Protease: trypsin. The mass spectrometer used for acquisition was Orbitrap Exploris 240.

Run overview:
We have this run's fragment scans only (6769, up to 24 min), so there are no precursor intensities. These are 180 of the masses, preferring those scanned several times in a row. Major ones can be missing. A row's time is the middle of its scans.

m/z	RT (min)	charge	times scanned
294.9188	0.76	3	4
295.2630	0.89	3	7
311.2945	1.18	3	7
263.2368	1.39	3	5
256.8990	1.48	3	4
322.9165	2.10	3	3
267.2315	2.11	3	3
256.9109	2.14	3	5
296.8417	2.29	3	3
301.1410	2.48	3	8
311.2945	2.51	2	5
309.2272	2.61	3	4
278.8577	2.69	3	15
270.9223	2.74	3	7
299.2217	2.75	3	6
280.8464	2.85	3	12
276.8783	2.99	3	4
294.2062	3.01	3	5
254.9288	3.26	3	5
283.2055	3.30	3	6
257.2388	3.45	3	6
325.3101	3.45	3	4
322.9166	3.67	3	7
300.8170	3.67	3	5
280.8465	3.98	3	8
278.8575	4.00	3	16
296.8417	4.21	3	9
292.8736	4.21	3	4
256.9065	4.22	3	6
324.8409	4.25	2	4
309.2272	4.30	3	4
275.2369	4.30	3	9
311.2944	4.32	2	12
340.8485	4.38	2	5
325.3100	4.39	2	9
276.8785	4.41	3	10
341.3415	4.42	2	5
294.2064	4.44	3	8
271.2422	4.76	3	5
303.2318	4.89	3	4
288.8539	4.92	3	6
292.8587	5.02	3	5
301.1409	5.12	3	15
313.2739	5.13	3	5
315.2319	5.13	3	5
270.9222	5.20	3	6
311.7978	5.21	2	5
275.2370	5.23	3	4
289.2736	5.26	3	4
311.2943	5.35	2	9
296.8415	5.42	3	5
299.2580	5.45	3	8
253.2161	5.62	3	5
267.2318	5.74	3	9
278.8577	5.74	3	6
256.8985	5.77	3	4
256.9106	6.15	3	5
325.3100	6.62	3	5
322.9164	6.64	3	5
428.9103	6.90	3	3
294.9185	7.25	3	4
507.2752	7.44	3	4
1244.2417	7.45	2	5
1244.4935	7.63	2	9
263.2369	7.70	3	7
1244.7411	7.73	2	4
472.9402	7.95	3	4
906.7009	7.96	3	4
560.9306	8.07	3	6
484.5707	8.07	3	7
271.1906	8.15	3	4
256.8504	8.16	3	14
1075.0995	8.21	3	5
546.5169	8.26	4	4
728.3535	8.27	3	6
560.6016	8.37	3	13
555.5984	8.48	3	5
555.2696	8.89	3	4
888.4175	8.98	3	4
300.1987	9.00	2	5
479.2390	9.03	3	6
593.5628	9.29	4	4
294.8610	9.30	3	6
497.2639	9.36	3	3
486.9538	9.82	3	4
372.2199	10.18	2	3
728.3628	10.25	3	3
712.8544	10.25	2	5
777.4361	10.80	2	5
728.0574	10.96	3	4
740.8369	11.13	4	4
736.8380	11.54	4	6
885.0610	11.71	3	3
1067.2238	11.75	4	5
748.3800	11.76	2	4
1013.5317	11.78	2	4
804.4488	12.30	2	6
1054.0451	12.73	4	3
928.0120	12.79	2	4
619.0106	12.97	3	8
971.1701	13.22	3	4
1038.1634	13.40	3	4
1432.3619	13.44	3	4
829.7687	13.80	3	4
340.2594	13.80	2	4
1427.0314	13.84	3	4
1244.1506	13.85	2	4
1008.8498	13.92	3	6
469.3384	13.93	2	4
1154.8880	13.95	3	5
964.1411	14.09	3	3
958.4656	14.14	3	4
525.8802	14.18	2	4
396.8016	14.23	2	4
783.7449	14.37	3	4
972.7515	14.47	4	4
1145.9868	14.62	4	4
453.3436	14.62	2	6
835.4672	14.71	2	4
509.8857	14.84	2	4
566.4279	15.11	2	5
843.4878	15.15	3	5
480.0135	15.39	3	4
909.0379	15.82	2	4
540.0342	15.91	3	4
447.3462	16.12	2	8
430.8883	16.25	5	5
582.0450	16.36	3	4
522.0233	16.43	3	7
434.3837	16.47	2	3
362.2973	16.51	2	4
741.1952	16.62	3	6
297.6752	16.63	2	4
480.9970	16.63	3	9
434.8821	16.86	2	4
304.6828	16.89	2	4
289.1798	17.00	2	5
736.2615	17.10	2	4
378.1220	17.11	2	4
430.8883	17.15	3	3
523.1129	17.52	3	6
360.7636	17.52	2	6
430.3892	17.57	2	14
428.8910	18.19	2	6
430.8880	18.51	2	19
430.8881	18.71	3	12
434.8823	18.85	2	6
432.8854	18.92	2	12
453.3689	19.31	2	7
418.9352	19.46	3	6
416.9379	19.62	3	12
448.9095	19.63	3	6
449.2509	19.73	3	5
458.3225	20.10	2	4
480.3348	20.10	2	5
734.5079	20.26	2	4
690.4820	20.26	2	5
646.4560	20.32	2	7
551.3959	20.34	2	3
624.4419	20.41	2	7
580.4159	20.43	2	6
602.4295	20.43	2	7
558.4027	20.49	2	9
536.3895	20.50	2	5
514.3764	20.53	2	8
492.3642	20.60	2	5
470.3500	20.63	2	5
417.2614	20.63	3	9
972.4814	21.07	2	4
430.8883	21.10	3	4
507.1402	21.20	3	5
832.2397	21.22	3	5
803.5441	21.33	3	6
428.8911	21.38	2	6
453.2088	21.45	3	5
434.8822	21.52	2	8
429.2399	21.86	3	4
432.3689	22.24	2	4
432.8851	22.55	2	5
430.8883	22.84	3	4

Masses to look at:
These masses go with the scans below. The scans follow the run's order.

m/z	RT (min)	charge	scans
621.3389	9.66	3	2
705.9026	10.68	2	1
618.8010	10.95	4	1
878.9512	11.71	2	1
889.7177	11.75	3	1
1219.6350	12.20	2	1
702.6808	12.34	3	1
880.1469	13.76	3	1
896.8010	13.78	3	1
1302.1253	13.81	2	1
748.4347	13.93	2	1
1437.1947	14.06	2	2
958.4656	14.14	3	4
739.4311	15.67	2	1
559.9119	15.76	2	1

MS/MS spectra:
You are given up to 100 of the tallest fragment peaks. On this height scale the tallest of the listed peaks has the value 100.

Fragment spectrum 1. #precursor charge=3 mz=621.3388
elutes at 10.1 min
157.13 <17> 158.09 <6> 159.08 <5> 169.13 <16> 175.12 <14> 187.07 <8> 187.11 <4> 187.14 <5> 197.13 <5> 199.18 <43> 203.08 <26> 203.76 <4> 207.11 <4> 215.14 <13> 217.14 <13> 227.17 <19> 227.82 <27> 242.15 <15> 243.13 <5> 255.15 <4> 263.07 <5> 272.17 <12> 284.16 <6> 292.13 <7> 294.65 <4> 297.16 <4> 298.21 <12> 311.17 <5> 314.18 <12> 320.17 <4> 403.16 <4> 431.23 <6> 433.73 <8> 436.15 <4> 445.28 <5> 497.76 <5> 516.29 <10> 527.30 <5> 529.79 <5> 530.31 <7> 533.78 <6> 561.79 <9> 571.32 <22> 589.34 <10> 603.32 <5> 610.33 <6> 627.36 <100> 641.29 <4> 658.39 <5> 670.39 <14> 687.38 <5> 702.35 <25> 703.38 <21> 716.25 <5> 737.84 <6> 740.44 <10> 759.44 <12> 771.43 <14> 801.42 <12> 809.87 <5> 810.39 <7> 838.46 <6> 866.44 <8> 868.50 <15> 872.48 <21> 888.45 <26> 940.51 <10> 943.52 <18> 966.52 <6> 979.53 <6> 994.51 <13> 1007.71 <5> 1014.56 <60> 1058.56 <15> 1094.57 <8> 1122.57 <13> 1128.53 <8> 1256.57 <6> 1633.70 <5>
Ions assigned: y1 +R 175.12 | y4 +NAA 431.23 | y5 +V 530.31 | y6 +P 627.36 | y6(2+) 314.18 | y7 +I 740.44 | y8 +Q 868.50 | b2 +YR 320.17 | b5 +LGV 589.34 | b6 +N 703.38 | b7 +Y 866.44 | b7(2+) 433.73 | b8 +Q 994.51 | b8(2+) 497.76 | b9 +Q 1122.57 | b9(2+) 561.79 | y1-NH3 158.09 | y6-NH3 610.33 | y9-NH3 979.53 | a7 838.46 | a9 1094.57 | int(PVN) 311.17
Best candidate: YRLGVNYQQIPVNAAR
ID confidence: 99%
Probably co-isolated: ALGLSVADAQAAR, 2+, precursor 621.84. Ions: b3 242.15 | y5 516.29 | y7 702.35 | y8 801.42 | y9 888.45 | y11 1058.56

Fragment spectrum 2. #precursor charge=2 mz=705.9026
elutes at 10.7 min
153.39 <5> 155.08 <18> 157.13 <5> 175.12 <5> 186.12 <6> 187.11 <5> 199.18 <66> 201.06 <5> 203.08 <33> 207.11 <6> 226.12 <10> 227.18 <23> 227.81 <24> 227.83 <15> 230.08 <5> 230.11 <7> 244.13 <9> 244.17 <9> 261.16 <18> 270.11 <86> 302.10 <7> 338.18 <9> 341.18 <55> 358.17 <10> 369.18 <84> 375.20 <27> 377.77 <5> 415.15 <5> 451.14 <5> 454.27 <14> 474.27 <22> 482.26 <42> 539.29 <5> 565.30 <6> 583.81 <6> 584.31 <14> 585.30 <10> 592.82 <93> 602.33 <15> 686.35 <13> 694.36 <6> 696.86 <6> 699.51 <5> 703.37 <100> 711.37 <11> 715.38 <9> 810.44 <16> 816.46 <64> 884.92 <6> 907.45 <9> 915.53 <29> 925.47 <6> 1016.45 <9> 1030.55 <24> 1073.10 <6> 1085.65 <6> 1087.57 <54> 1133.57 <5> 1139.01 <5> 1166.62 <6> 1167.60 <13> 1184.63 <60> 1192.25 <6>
Ions assigned: y2 +NK 261.16 | y3 +N 375.20 | y4 +V 474.27 | y5 +Q 602.33 | y6 +T 703.37 | y7 +I 816.46 | y8 +V 915.53 | y9 +D 1030.55 | y10 +G 1087.57 | y11 +P 1184.63 | y11(2+) 592.82 | b2 +IL 227.18 | y2-NH3 244.13 | y3-NH3 358.17 | y5-NH3 585.30 | y6-NH3 686.35 | y11-H2O 1166.62 | y11-NH3 1167.60 | y11-H2O(2+) 583.81 | y11-NH3(2+) 584.31 | a2 199.18 | int(PG) 155.08 | int(TQ) 230.11 | int(PGD) 270.11 | int(PGDV) 369.18 | int(PGDVI) 482.26
Best candidate: ILPGDVITQVNNK
ID confidence: 99%

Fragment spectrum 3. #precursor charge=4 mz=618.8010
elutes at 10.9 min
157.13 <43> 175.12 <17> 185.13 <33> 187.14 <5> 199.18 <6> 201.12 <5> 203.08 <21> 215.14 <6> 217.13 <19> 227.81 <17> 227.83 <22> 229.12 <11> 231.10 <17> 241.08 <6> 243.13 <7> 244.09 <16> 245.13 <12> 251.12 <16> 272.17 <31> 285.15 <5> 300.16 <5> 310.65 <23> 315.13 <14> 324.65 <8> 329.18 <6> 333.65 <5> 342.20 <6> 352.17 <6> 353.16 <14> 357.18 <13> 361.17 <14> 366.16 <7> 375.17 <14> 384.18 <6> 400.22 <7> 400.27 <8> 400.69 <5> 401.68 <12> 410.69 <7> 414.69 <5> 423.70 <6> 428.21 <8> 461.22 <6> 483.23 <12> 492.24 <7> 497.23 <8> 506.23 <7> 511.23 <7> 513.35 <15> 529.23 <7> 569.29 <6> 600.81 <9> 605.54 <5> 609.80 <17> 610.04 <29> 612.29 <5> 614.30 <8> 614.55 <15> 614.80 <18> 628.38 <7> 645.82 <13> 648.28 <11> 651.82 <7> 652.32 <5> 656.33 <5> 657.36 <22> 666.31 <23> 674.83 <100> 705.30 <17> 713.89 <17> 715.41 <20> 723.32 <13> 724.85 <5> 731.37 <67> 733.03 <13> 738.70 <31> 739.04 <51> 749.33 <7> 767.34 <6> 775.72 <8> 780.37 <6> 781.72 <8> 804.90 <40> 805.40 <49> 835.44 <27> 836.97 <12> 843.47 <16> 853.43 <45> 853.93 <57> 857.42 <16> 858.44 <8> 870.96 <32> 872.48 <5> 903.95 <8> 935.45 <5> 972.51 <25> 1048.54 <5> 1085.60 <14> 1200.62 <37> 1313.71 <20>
Ions assigned: y1 +R 175.12 | y3(2+) +YF 243.13 | y6 +PQF 857.42 | y10(2+) 674.83 | y11(2+) +L 731.37 | y12(2+) +F 804.90 | y13(2+) +P 853.43 | y13(3+) 569.29 | y14(2+) +T 903.95 | y18(3+) 738.70 | y19(3+) +E 781.72 | b5 529.23 | b6 +H 666.31 | b6(2+) 333.65 | b7 +T 767.34 | b7(2+) 384.18 | b9(2+) +PF 506.23 | b16(3+) 614.30 | b2-H2O 241.08 | b5-H2O 511.23 | b6-H2O 648.28 | b6-H2O(2+) 324.65 | b7-H2O 749.33 | b7-H2O(2+) 375.17 | b8-H2O(2+) 423.70 | b9-H2O(2+) 497.23 | a2 231.10 | precursor-NH3(4+) 614.55 | int(EGG) 244.09 | int(HTPF) 483.23 | precursor-NH3(4+) iso1 614.80 | y18(3+) iso1 739.04 | y12(2+) iso1 805.40 | y13(2+) iso1 853.93
Best candidate: EEGGRHTPFLN[Deamidated]GYRPQFYFR
ID confidence: 90%

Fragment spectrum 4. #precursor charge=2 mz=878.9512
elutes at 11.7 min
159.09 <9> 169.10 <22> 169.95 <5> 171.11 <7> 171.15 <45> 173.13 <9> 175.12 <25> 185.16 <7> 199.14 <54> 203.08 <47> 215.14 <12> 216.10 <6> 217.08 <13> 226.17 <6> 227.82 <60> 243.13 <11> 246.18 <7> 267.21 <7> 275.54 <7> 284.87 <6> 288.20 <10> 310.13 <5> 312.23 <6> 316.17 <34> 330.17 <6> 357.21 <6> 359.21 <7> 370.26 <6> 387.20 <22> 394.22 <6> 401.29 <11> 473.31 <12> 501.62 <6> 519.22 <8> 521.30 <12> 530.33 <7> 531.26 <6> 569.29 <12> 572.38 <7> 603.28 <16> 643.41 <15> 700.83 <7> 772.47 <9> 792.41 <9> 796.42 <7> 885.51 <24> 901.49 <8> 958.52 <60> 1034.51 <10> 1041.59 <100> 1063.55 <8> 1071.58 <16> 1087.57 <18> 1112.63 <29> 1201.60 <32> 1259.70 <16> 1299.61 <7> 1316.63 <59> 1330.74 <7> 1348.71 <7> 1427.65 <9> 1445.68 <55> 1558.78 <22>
Ions assigned: y1 +R 175.12 | y2 +L 288.20 | y3 +I 401.29 | y4 +E 530.33 | y5 +L 643.41 | y6 +E 772.47 | y7 +E 901.49 | y8 +G 958.52 | y9 +E 1087.57 | y10 +N 1201.60 | y11 +D 1316.63 | y12 +E 1445.68 | y13 +I 1558.78 | b2 +VV 199.14 | b3 +I 312.23 | y11-NH3 1299.61 | y12-H2O 1427.65 | a2 171.15 | int(IE-CO) 215.14 | int(IE) 243.13
Best candidate: VVIEDNEGEELEILR
ID confidence: 99%

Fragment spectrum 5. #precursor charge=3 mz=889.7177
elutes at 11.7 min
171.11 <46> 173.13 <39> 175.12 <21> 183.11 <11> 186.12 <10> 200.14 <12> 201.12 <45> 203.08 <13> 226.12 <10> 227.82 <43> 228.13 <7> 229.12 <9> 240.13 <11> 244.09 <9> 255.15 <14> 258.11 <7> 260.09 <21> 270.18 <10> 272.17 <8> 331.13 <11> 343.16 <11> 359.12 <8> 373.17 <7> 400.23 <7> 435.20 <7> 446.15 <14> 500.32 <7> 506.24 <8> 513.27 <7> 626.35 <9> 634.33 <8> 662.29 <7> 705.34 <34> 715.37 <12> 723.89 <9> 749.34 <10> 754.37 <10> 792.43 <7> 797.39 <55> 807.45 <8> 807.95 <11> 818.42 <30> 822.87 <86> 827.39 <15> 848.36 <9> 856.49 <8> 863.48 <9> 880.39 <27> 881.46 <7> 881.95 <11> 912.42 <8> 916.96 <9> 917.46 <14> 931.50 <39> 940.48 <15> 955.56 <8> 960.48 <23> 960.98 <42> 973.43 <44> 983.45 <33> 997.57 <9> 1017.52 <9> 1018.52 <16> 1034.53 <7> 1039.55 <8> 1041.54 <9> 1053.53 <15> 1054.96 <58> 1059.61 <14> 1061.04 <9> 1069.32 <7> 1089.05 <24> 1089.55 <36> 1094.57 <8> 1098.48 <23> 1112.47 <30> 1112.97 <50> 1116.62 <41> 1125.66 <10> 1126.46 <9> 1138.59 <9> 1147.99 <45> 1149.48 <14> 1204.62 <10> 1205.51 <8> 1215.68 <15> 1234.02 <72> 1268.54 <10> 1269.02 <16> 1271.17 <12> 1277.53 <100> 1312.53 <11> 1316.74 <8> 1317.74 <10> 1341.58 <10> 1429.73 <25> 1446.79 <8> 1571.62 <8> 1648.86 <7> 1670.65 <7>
Ions assigned: y1 +R 175.12 | y2 +P 272.17 | y3 +Q 400.23 | y5 +FS 634.33 | y6 +Y 797.39 | y7 +D 912.42 | y8 +A 983.45 | y9 +D 1098.48 | y11 +QD 1341.58 | y12(2+) +R 749.34 | y13(2+) +F 822.87 | y14(2+) +D 880.39 | y15(2+) +W 973.43 | y16(2+) +Y 1054.96 | y17(2+) +D 1112.47 | y18(2+) +A 1147.99 | y19(2+) +D 1205.51 | y20(2+) +G 1234.02 | y21(2+) +S 1277.53 | b2 +IS 201.12 | b4 +GD 373.17 | y2-NH3 255.15 | y21-H2O(2+) 1268.54 | y21-NH3(2+) 1269.02 | b2-H2O 183.11 | b3-H2O 240.13 | a2 173.13 | int(QP) 226.12 | int(QD) 244.09 | int(SGD) 260.09 | int(SGDA) 331.13 | int(QDD) 359.12 | y17(2+) iso1 1112.97
Best candidate: ISGDADYWDFRQDDADYFSQPR
ID confidence: 99%

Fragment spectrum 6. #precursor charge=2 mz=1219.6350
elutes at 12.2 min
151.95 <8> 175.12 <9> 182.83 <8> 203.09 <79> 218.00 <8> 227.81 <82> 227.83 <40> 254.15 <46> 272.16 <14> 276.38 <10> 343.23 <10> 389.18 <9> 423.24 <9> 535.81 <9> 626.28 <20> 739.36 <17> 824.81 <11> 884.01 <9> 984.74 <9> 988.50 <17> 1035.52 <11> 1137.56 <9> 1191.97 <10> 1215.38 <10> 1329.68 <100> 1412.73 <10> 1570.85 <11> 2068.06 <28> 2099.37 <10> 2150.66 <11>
Ions assigned: y1 +R 175.12 | y8 988.50 | y11 +PMI 1329.68 | y18 2068.06 | b3 +ATV 272.16 | b3-H2O 254.15 | int(PVGEDQ) 626.28
Best candidate: ATVVPVGEDQIPMIEQTNEIVR
ID confidence: 90%

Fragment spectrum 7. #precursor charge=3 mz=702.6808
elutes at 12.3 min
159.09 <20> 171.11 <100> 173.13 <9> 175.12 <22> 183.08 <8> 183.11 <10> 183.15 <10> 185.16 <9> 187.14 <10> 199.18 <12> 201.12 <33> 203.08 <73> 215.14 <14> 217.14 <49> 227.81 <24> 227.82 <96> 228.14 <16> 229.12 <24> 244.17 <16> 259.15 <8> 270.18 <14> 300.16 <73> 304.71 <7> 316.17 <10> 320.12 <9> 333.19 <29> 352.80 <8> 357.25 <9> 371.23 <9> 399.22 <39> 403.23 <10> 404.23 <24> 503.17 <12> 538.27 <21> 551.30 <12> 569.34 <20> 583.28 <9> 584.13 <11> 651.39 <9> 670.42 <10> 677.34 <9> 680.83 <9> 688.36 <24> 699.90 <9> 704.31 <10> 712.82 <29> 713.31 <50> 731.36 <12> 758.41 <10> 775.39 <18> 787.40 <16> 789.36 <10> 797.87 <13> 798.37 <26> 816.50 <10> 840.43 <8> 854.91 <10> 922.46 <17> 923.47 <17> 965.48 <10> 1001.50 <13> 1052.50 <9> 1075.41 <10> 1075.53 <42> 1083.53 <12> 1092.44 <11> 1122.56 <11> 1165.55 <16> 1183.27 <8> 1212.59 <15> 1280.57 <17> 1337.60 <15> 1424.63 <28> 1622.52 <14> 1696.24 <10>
Ions assigned: y2 +WK 333.19 | y3 +A 404.23 | y4 +F 551.30 | y5 +H 688.36 | y6 +S 775.39 | y7 +F 922.46 | y9 +NE 1165.55 | y9(2+) 583.28 | y10 +D 1280.57 | y11 +G 1337.60 | y12 +S 1424.63 | y12(2+) 712.82 | y14(2+) +GI 797.87 | b2 +GI 171.11 | b3 +E 300.16 | b4 +V 399.22 | y2-NH3 316.17 | y12-NH3(2+) 704.31 | y14-NH3(2+) 789.36 | a4 371.23 | int(VIG) 270.18 | imm(W) 159.09 | y7 iso1 923.47
Best candidate: GIEVIGISGDNEFSHFAWK
ID confidence: 99%

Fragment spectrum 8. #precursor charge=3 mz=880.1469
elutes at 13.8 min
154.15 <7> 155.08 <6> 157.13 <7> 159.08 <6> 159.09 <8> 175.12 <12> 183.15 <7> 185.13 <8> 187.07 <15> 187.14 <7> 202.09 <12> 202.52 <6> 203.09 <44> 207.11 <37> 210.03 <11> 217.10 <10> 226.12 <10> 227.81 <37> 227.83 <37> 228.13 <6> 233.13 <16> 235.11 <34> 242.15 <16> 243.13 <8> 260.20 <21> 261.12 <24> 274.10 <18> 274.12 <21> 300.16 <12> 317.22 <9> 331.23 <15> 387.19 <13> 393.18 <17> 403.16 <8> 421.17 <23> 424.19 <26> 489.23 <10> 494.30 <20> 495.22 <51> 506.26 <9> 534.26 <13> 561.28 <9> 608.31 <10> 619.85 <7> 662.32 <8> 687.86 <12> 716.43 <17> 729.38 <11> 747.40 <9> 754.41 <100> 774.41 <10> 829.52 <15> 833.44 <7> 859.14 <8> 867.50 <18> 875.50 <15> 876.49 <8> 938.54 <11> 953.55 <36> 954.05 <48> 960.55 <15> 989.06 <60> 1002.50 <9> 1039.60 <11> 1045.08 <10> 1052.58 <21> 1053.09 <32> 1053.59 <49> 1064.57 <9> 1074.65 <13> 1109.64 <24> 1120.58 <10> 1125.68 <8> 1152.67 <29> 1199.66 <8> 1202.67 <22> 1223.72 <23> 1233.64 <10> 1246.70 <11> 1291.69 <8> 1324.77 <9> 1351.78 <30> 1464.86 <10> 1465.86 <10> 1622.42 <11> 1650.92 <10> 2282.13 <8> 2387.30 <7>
Ions assigned: y2 +IK 260.20 | y3 +A 331.23 | y4 +Y 494.30 | y6 +PY 754.41 | y7 +I 867.50 | y8 +A 938.54 | y9 +N 1052.58 | y15(2+) 875.50 | y17(2+) +GV 953.55 | y18(2+) +A 989.06 | y19(2+) +Q 1053.09 | y20(2+) +L 1109.64 | y22(2+) +GE 1202.67 | b2 +FS 235.11 | b4 +GE 421.17 | b5 +L 534.26 | b6 +Q 662.32 | b13(2+) 687.86 | y22-NH3 2387.30 | b2-H2O 217.10 | b3-H2O 274.12 | b4-H2O 403.16 | b20-NH3(2+) 1064.57 | a2 207.11 | a4 393.18 | a5 506.26 | int(AGV) 228.13 | int(SGE) 274.10 | int(GEL) 300.16 | int(SGEL) 387.19 | int(PYY) 424.19 | int(PYYA) 495.22 | int(PYYAI) 608.31 | y17(2+) iso1 954.05 | y19(2+) iso1 1053.59
Best candidate: FSGELQAGVTLRDLVNAIPYYAIK
ID confidence: 99%

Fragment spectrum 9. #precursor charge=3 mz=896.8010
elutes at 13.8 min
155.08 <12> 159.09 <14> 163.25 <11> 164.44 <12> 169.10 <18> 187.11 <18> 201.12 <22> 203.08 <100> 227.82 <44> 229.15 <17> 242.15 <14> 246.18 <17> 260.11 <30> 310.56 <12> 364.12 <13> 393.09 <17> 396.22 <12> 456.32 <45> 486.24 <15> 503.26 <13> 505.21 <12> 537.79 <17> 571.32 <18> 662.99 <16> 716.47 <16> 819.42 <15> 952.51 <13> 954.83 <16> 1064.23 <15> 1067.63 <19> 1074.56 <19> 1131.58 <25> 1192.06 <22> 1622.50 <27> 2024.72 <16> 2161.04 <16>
Ions assigned: y2 +VK 246.18 | y4 +PI 456.32 | y6 +FL 716.47 | y9 +TYS 1067.63 | b2 +MQ 260.11 | y2-NH3 229.15 | b7-H2O 819.42
Best candidate: MQVTYTLTDESPALATYSFLPIVK
ID confidence: 60%
Close rivals: other (prob. 40%)

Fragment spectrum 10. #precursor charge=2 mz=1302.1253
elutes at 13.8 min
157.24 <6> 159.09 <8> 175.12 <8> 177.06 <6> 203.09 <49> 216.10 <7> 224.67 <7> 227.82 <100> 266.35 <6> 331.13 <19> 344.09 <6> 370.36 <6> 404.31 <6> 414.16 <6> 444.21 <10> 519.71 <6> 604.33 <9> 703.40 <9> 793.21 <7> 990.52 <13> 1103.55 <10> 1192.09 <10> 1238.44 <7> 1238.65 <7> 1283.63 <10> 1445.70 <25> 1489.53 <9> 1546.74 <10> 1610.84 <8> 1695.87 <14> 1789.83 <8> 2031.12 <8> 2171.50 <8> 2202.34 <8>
Ions assigned: y6 604.33 | y7 +V 703.40 | y9 +TW 990.52 | y13 1445.70 | y14 +T 1546.74 | y16 +GW 1789.83 | imm(W) 159.09
Best candidate: WNTDLALGWTPNEDTWVELTGGK
ID confidence: 90%

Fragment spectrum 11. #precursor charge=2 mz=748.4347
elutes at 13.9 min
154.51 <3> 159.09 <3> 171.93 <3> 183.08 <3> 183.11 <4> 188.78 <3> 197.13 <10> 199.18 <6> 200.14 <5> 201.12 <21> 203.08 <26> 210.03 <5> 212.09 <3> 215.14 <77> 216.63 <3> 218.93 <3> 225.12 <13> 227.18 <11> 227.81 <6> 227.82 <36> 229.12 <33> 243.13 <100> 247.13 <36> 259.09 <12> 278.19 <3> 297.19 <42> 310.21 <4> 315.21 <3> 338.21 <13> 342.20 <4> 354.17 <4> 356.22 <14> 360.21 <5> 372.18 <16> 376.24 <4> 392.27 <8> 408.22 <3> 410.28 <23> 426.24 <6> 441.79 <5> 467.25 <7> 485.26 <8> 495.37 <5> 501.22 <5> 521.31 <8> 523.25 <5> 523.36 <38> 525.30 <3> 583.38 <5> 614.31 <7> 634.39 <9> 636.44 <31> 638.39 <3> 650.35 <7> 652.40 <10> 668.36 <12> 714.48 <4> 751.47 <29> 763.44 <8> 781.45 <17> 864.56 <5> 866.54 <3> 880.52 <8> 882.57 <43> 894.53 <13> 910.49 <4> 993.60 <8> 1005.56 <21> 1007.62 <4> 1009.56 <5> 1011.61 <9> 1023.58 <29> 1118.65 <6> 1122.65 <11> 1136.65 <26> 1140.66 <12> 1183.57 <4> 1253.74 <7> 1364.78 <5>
Ions assigned: y2 +DL 247.13 | y3 +L 360.21 | y6 +KLI 714.48 | y8 +PA 882.57 | y8(2+) 441.79 | y9 +E 1011.61 | y10 +E 1140.66 | y11 +L 1253.74 | b2 +EL 243.13 | b3 +L 356.22 | b4 +E 485.26 | b5 +E 614.31 | b8 +PAK 910.49 | b9 +L 1023.58 | b10 +I 1136.65 | b12 +LD 1364.78 | y2-H2O 229.12 | y3-H2O 342.20 | y8-H2O 864.56 | y9-H2O 993.60 | y10-H2O 1122.65 | b2-H2O 225.12 | b3-H2O 338.21 | b4-H2O 467.25 | b9-H2O 1005.56 | b10-H2O 1118.65 | a2 215.14 | int(LL-CO) 199.18 | int(AK) 200.14 | int(LL) 227.18 | int(EE) 259.09 | int(PAK) 297.19 | int(LEE-H2O) 354.17 | int(LEE) 372.18 | int(PAKL) 410.28 | int(EPAK) 426.24 | int(PAKLI) 523.36 | int(PAKLIL) 636.44
Best candidate: ELLEEPAKLILDL
ID confidence: 99%

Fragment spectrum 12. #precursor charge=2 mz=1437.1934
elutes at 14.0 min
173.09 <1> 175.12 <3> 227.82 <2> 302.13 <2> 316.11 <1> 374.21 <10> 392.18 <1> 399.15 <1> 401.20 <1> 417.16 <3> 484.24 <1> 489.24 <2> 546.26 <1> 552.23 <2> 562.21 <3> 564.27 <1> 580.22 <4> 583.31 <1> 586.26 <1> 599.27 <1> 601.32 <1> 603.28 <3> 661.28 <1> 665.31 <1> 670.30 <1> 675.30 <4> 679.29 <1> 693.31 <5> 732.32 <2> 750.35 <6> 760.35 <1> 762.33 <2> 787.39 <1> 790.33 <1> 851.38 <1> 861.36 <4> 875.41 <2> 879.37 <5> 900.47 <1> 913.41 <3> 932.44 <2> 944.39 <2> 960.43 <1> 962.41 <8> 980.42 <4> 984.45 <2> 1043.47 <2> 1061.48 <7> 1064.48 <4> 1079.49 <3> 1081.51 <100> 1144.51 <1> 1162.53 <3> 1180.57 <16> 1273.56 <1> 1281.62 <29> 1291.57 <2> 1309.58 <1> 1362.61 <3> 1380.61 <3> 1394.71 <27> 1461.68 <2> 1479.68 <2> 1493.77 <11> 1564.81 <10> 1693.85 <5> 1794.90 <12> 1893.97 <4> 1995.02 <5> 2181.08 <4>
Ions assigned: y1 +R 175.12 | y3 +AQ 374.21 | y4 +D 489.24 | y5 +N 603.28 | y6 +F 750.35 | y7 +Y 913.41 | y8 +A 984.45 | y9 +P 1081.51 | y10 +V 1180.57 | y11 +T 1281.62 | y12 +I 1394.71 | y13 +V 1493.77 | y14 +A 1564.81 | y15 +E 1693.85 | y16 +T 1794.90 | y17 +V 1893.97 | y18 +T 1995.02 | y20 +GE 2181.08 | b2 +TA 173.09 | b3 +E 302.13 | b4 +D 417.16 | b5 +Y 580.22 | b6 +L 693.31 | b8 +GE 879.37 | b9 +T 980.42 | b10 +V 1079.49 | b12 +TE 1309.58 | b13 +A 1380.61 | b14 +V 1479.68 | y5-NH3 586.26 | y9-NH3 1064.48 | b4-H2O 399.15 | b5-H2O 562.21 | b6-H2O 675.30 | b7-H2O 732.32 | b8-H2O 861.36 | b9-H2O 962.41 | b10-H2O 1061.48 | b11-H2O 1162.53 | b12-H2O 1291.57 | b13-H2O 1362.61 | b14-H2O 1461.68 | a5 552.23 | a6 665.31 | a8 851.38 | int(AED) 316.11 | int(DYL) 392.18 | int(LGET) 401.20
Best candidate: TAEDYLGETVTEAVITVPAYFNDAQR
ID confidence: 99%

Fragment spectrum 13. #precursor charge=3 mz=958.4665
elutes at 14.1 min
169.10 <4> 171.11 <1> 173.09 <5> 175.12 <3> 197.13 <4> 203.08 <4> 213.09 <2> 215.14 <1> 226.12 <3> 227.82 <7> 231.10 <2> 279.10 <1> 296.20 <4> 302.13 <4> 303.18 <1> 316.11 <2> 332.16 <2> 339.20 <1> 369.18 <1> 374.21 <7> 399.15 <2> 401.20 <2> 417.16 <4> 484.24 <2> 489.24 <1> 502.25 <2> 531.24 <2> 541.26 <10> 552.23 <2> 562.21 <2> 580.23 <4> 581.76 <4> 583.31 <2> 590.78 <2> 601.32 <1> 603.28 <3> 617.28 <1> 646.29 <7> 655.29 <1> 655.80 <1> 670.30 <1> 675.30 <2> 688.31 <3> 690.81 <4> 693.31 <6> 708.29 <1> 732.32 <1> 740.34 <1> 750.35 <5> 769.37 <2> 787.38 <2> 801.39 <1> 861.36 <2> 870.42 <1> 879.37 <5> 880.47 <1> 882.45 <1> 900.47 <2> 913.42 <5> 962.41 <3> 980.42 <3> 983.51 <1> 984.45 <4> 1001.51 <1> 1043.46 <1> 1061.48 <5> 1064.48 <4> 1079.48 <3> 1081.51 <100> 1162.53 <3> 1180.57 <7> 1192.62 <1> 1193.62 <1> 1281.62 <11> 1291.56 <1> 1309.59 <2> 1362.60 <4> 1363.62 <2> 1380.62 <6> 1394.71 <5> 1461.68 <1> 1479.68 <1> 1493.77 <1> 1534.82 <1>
Same neutral mass as scan 12, at another charge and at about the same time. Recurring here: scan 12's y6, y7, y8, y9, y10, y11, y12 and y13.
Ions assigned: y1 +R 175.12 | y2 +Q 303.18 | y3 +A 374.21 | y4 +D 489.24 | y5 +N 603.28 | y6 +F 750.35 | y7 +Y 913.42 | y8 +A 984.45 | y9 +P 1081.51 | y9(2+) 541.26 | y10 +V 1180.57 | y11 +T 1281.62 | y12 +I 1394.71 | y13 +V 1493.77 | b2 +TA 173.09 | b3 +E 302.13 | b4 +D 417.16 | b5 +Y 580.23 | b6 +L 693.31 | b8 +GE 879.37 | b9 +T 980.42 | b10 +V 1079.48 | b12 +TE 1309.59 | b13 +A 1380.62 | b14 +V 1479.68 | y9-NH3 1064.48 | b4-H2O 399.15 | b5-H2O 562.21 | b6-H2O 675.30 | b7-H2O 732.32 | b8-H2O 861.36 | b9-H2O 962.41 | b10-H2O 1061.48 | b11-H2O 1162.53 | b12-H2O 1291.56 | b13-H2O 1362.60 | b14-H2O 1461.68 | a5 552.23 | int(PA) 169.10 | int(LG) 171.11 | int(VP) 197.13 | int(ET-H2O) 213.09 | int(IT) 215.14 | int(ET) 231.10 | int(DY) 279.10 | int(AED) 316.11 | int(PAY) 332.16 | int(LGET) 401.20 | int(PAYFND) 708.29
Best candidate: TAEDYLGETVTEAVITVPAYFNDAQR
ID confidence: 99%

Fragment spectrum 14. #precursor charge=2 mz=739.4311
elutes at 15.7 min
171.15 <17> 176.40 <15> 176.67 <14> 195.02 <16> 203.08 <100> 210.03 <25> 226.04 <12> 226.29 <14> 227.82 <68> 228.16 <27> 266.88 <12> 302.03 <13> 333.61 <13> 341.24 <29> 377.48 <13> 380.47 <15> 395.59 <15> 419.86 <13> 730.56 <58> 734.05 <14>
Ions assigned: nothing assigned
Best candidate: no confident match

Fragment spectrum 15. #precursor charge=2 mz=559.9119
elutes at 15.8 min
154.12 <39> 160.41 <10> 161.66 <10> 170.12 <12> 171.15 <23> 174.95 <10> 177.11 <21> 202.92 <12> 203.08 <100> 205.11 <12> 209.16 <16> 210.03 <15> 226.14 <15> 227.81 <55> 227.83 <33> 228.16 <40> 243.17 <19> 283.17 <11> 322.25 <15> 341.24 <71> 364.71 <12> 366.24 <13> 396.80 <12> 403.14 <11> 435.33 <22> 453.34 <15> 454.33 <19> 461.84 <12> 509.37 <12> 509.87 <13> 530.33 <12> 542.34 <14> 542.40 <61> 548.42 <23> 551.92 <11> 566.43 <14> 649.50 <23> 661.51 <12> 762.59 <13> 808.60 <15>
Ions assigned: nothing assigned
Best candidate: not identified

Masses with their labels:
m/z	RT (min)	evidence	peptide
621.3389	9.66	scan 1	YRLGVNYQQIPVNAAR
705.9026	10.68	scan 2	ILPGDVITQVNNK
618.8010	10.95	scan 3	EEGGRHTPFLN[Deamidated]GYRPQFYFR
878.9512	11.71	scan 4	VVIEDNEGEELEILR
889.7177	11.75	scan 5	ISGDADYWDFRQDDADYFSQPR
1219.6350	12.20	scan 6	ATVVPVGEDQIPMIEQTNEIVR
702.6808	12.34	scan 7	GIEVIGISGDNEFSHFAWK
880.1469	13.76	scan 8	FSGELQAGVTLRDLVNAIPYYAIK
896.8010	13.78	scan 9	MQVTYTLTDESPALATYSFLPIVK (uncertain)
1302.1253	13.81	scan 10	WNTDLALGWTPNEDTWVELTGGK
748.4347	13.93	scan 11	ELLEEPAKLILDL
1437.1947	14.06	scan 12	TAEDYLGETVTEAVITVPAYFNDAQR
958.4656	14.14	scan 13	TAEDYLGETVTEAVITVPAYFNDAQR
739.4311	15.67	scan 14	unlabelled
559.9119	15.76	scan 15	unlabelled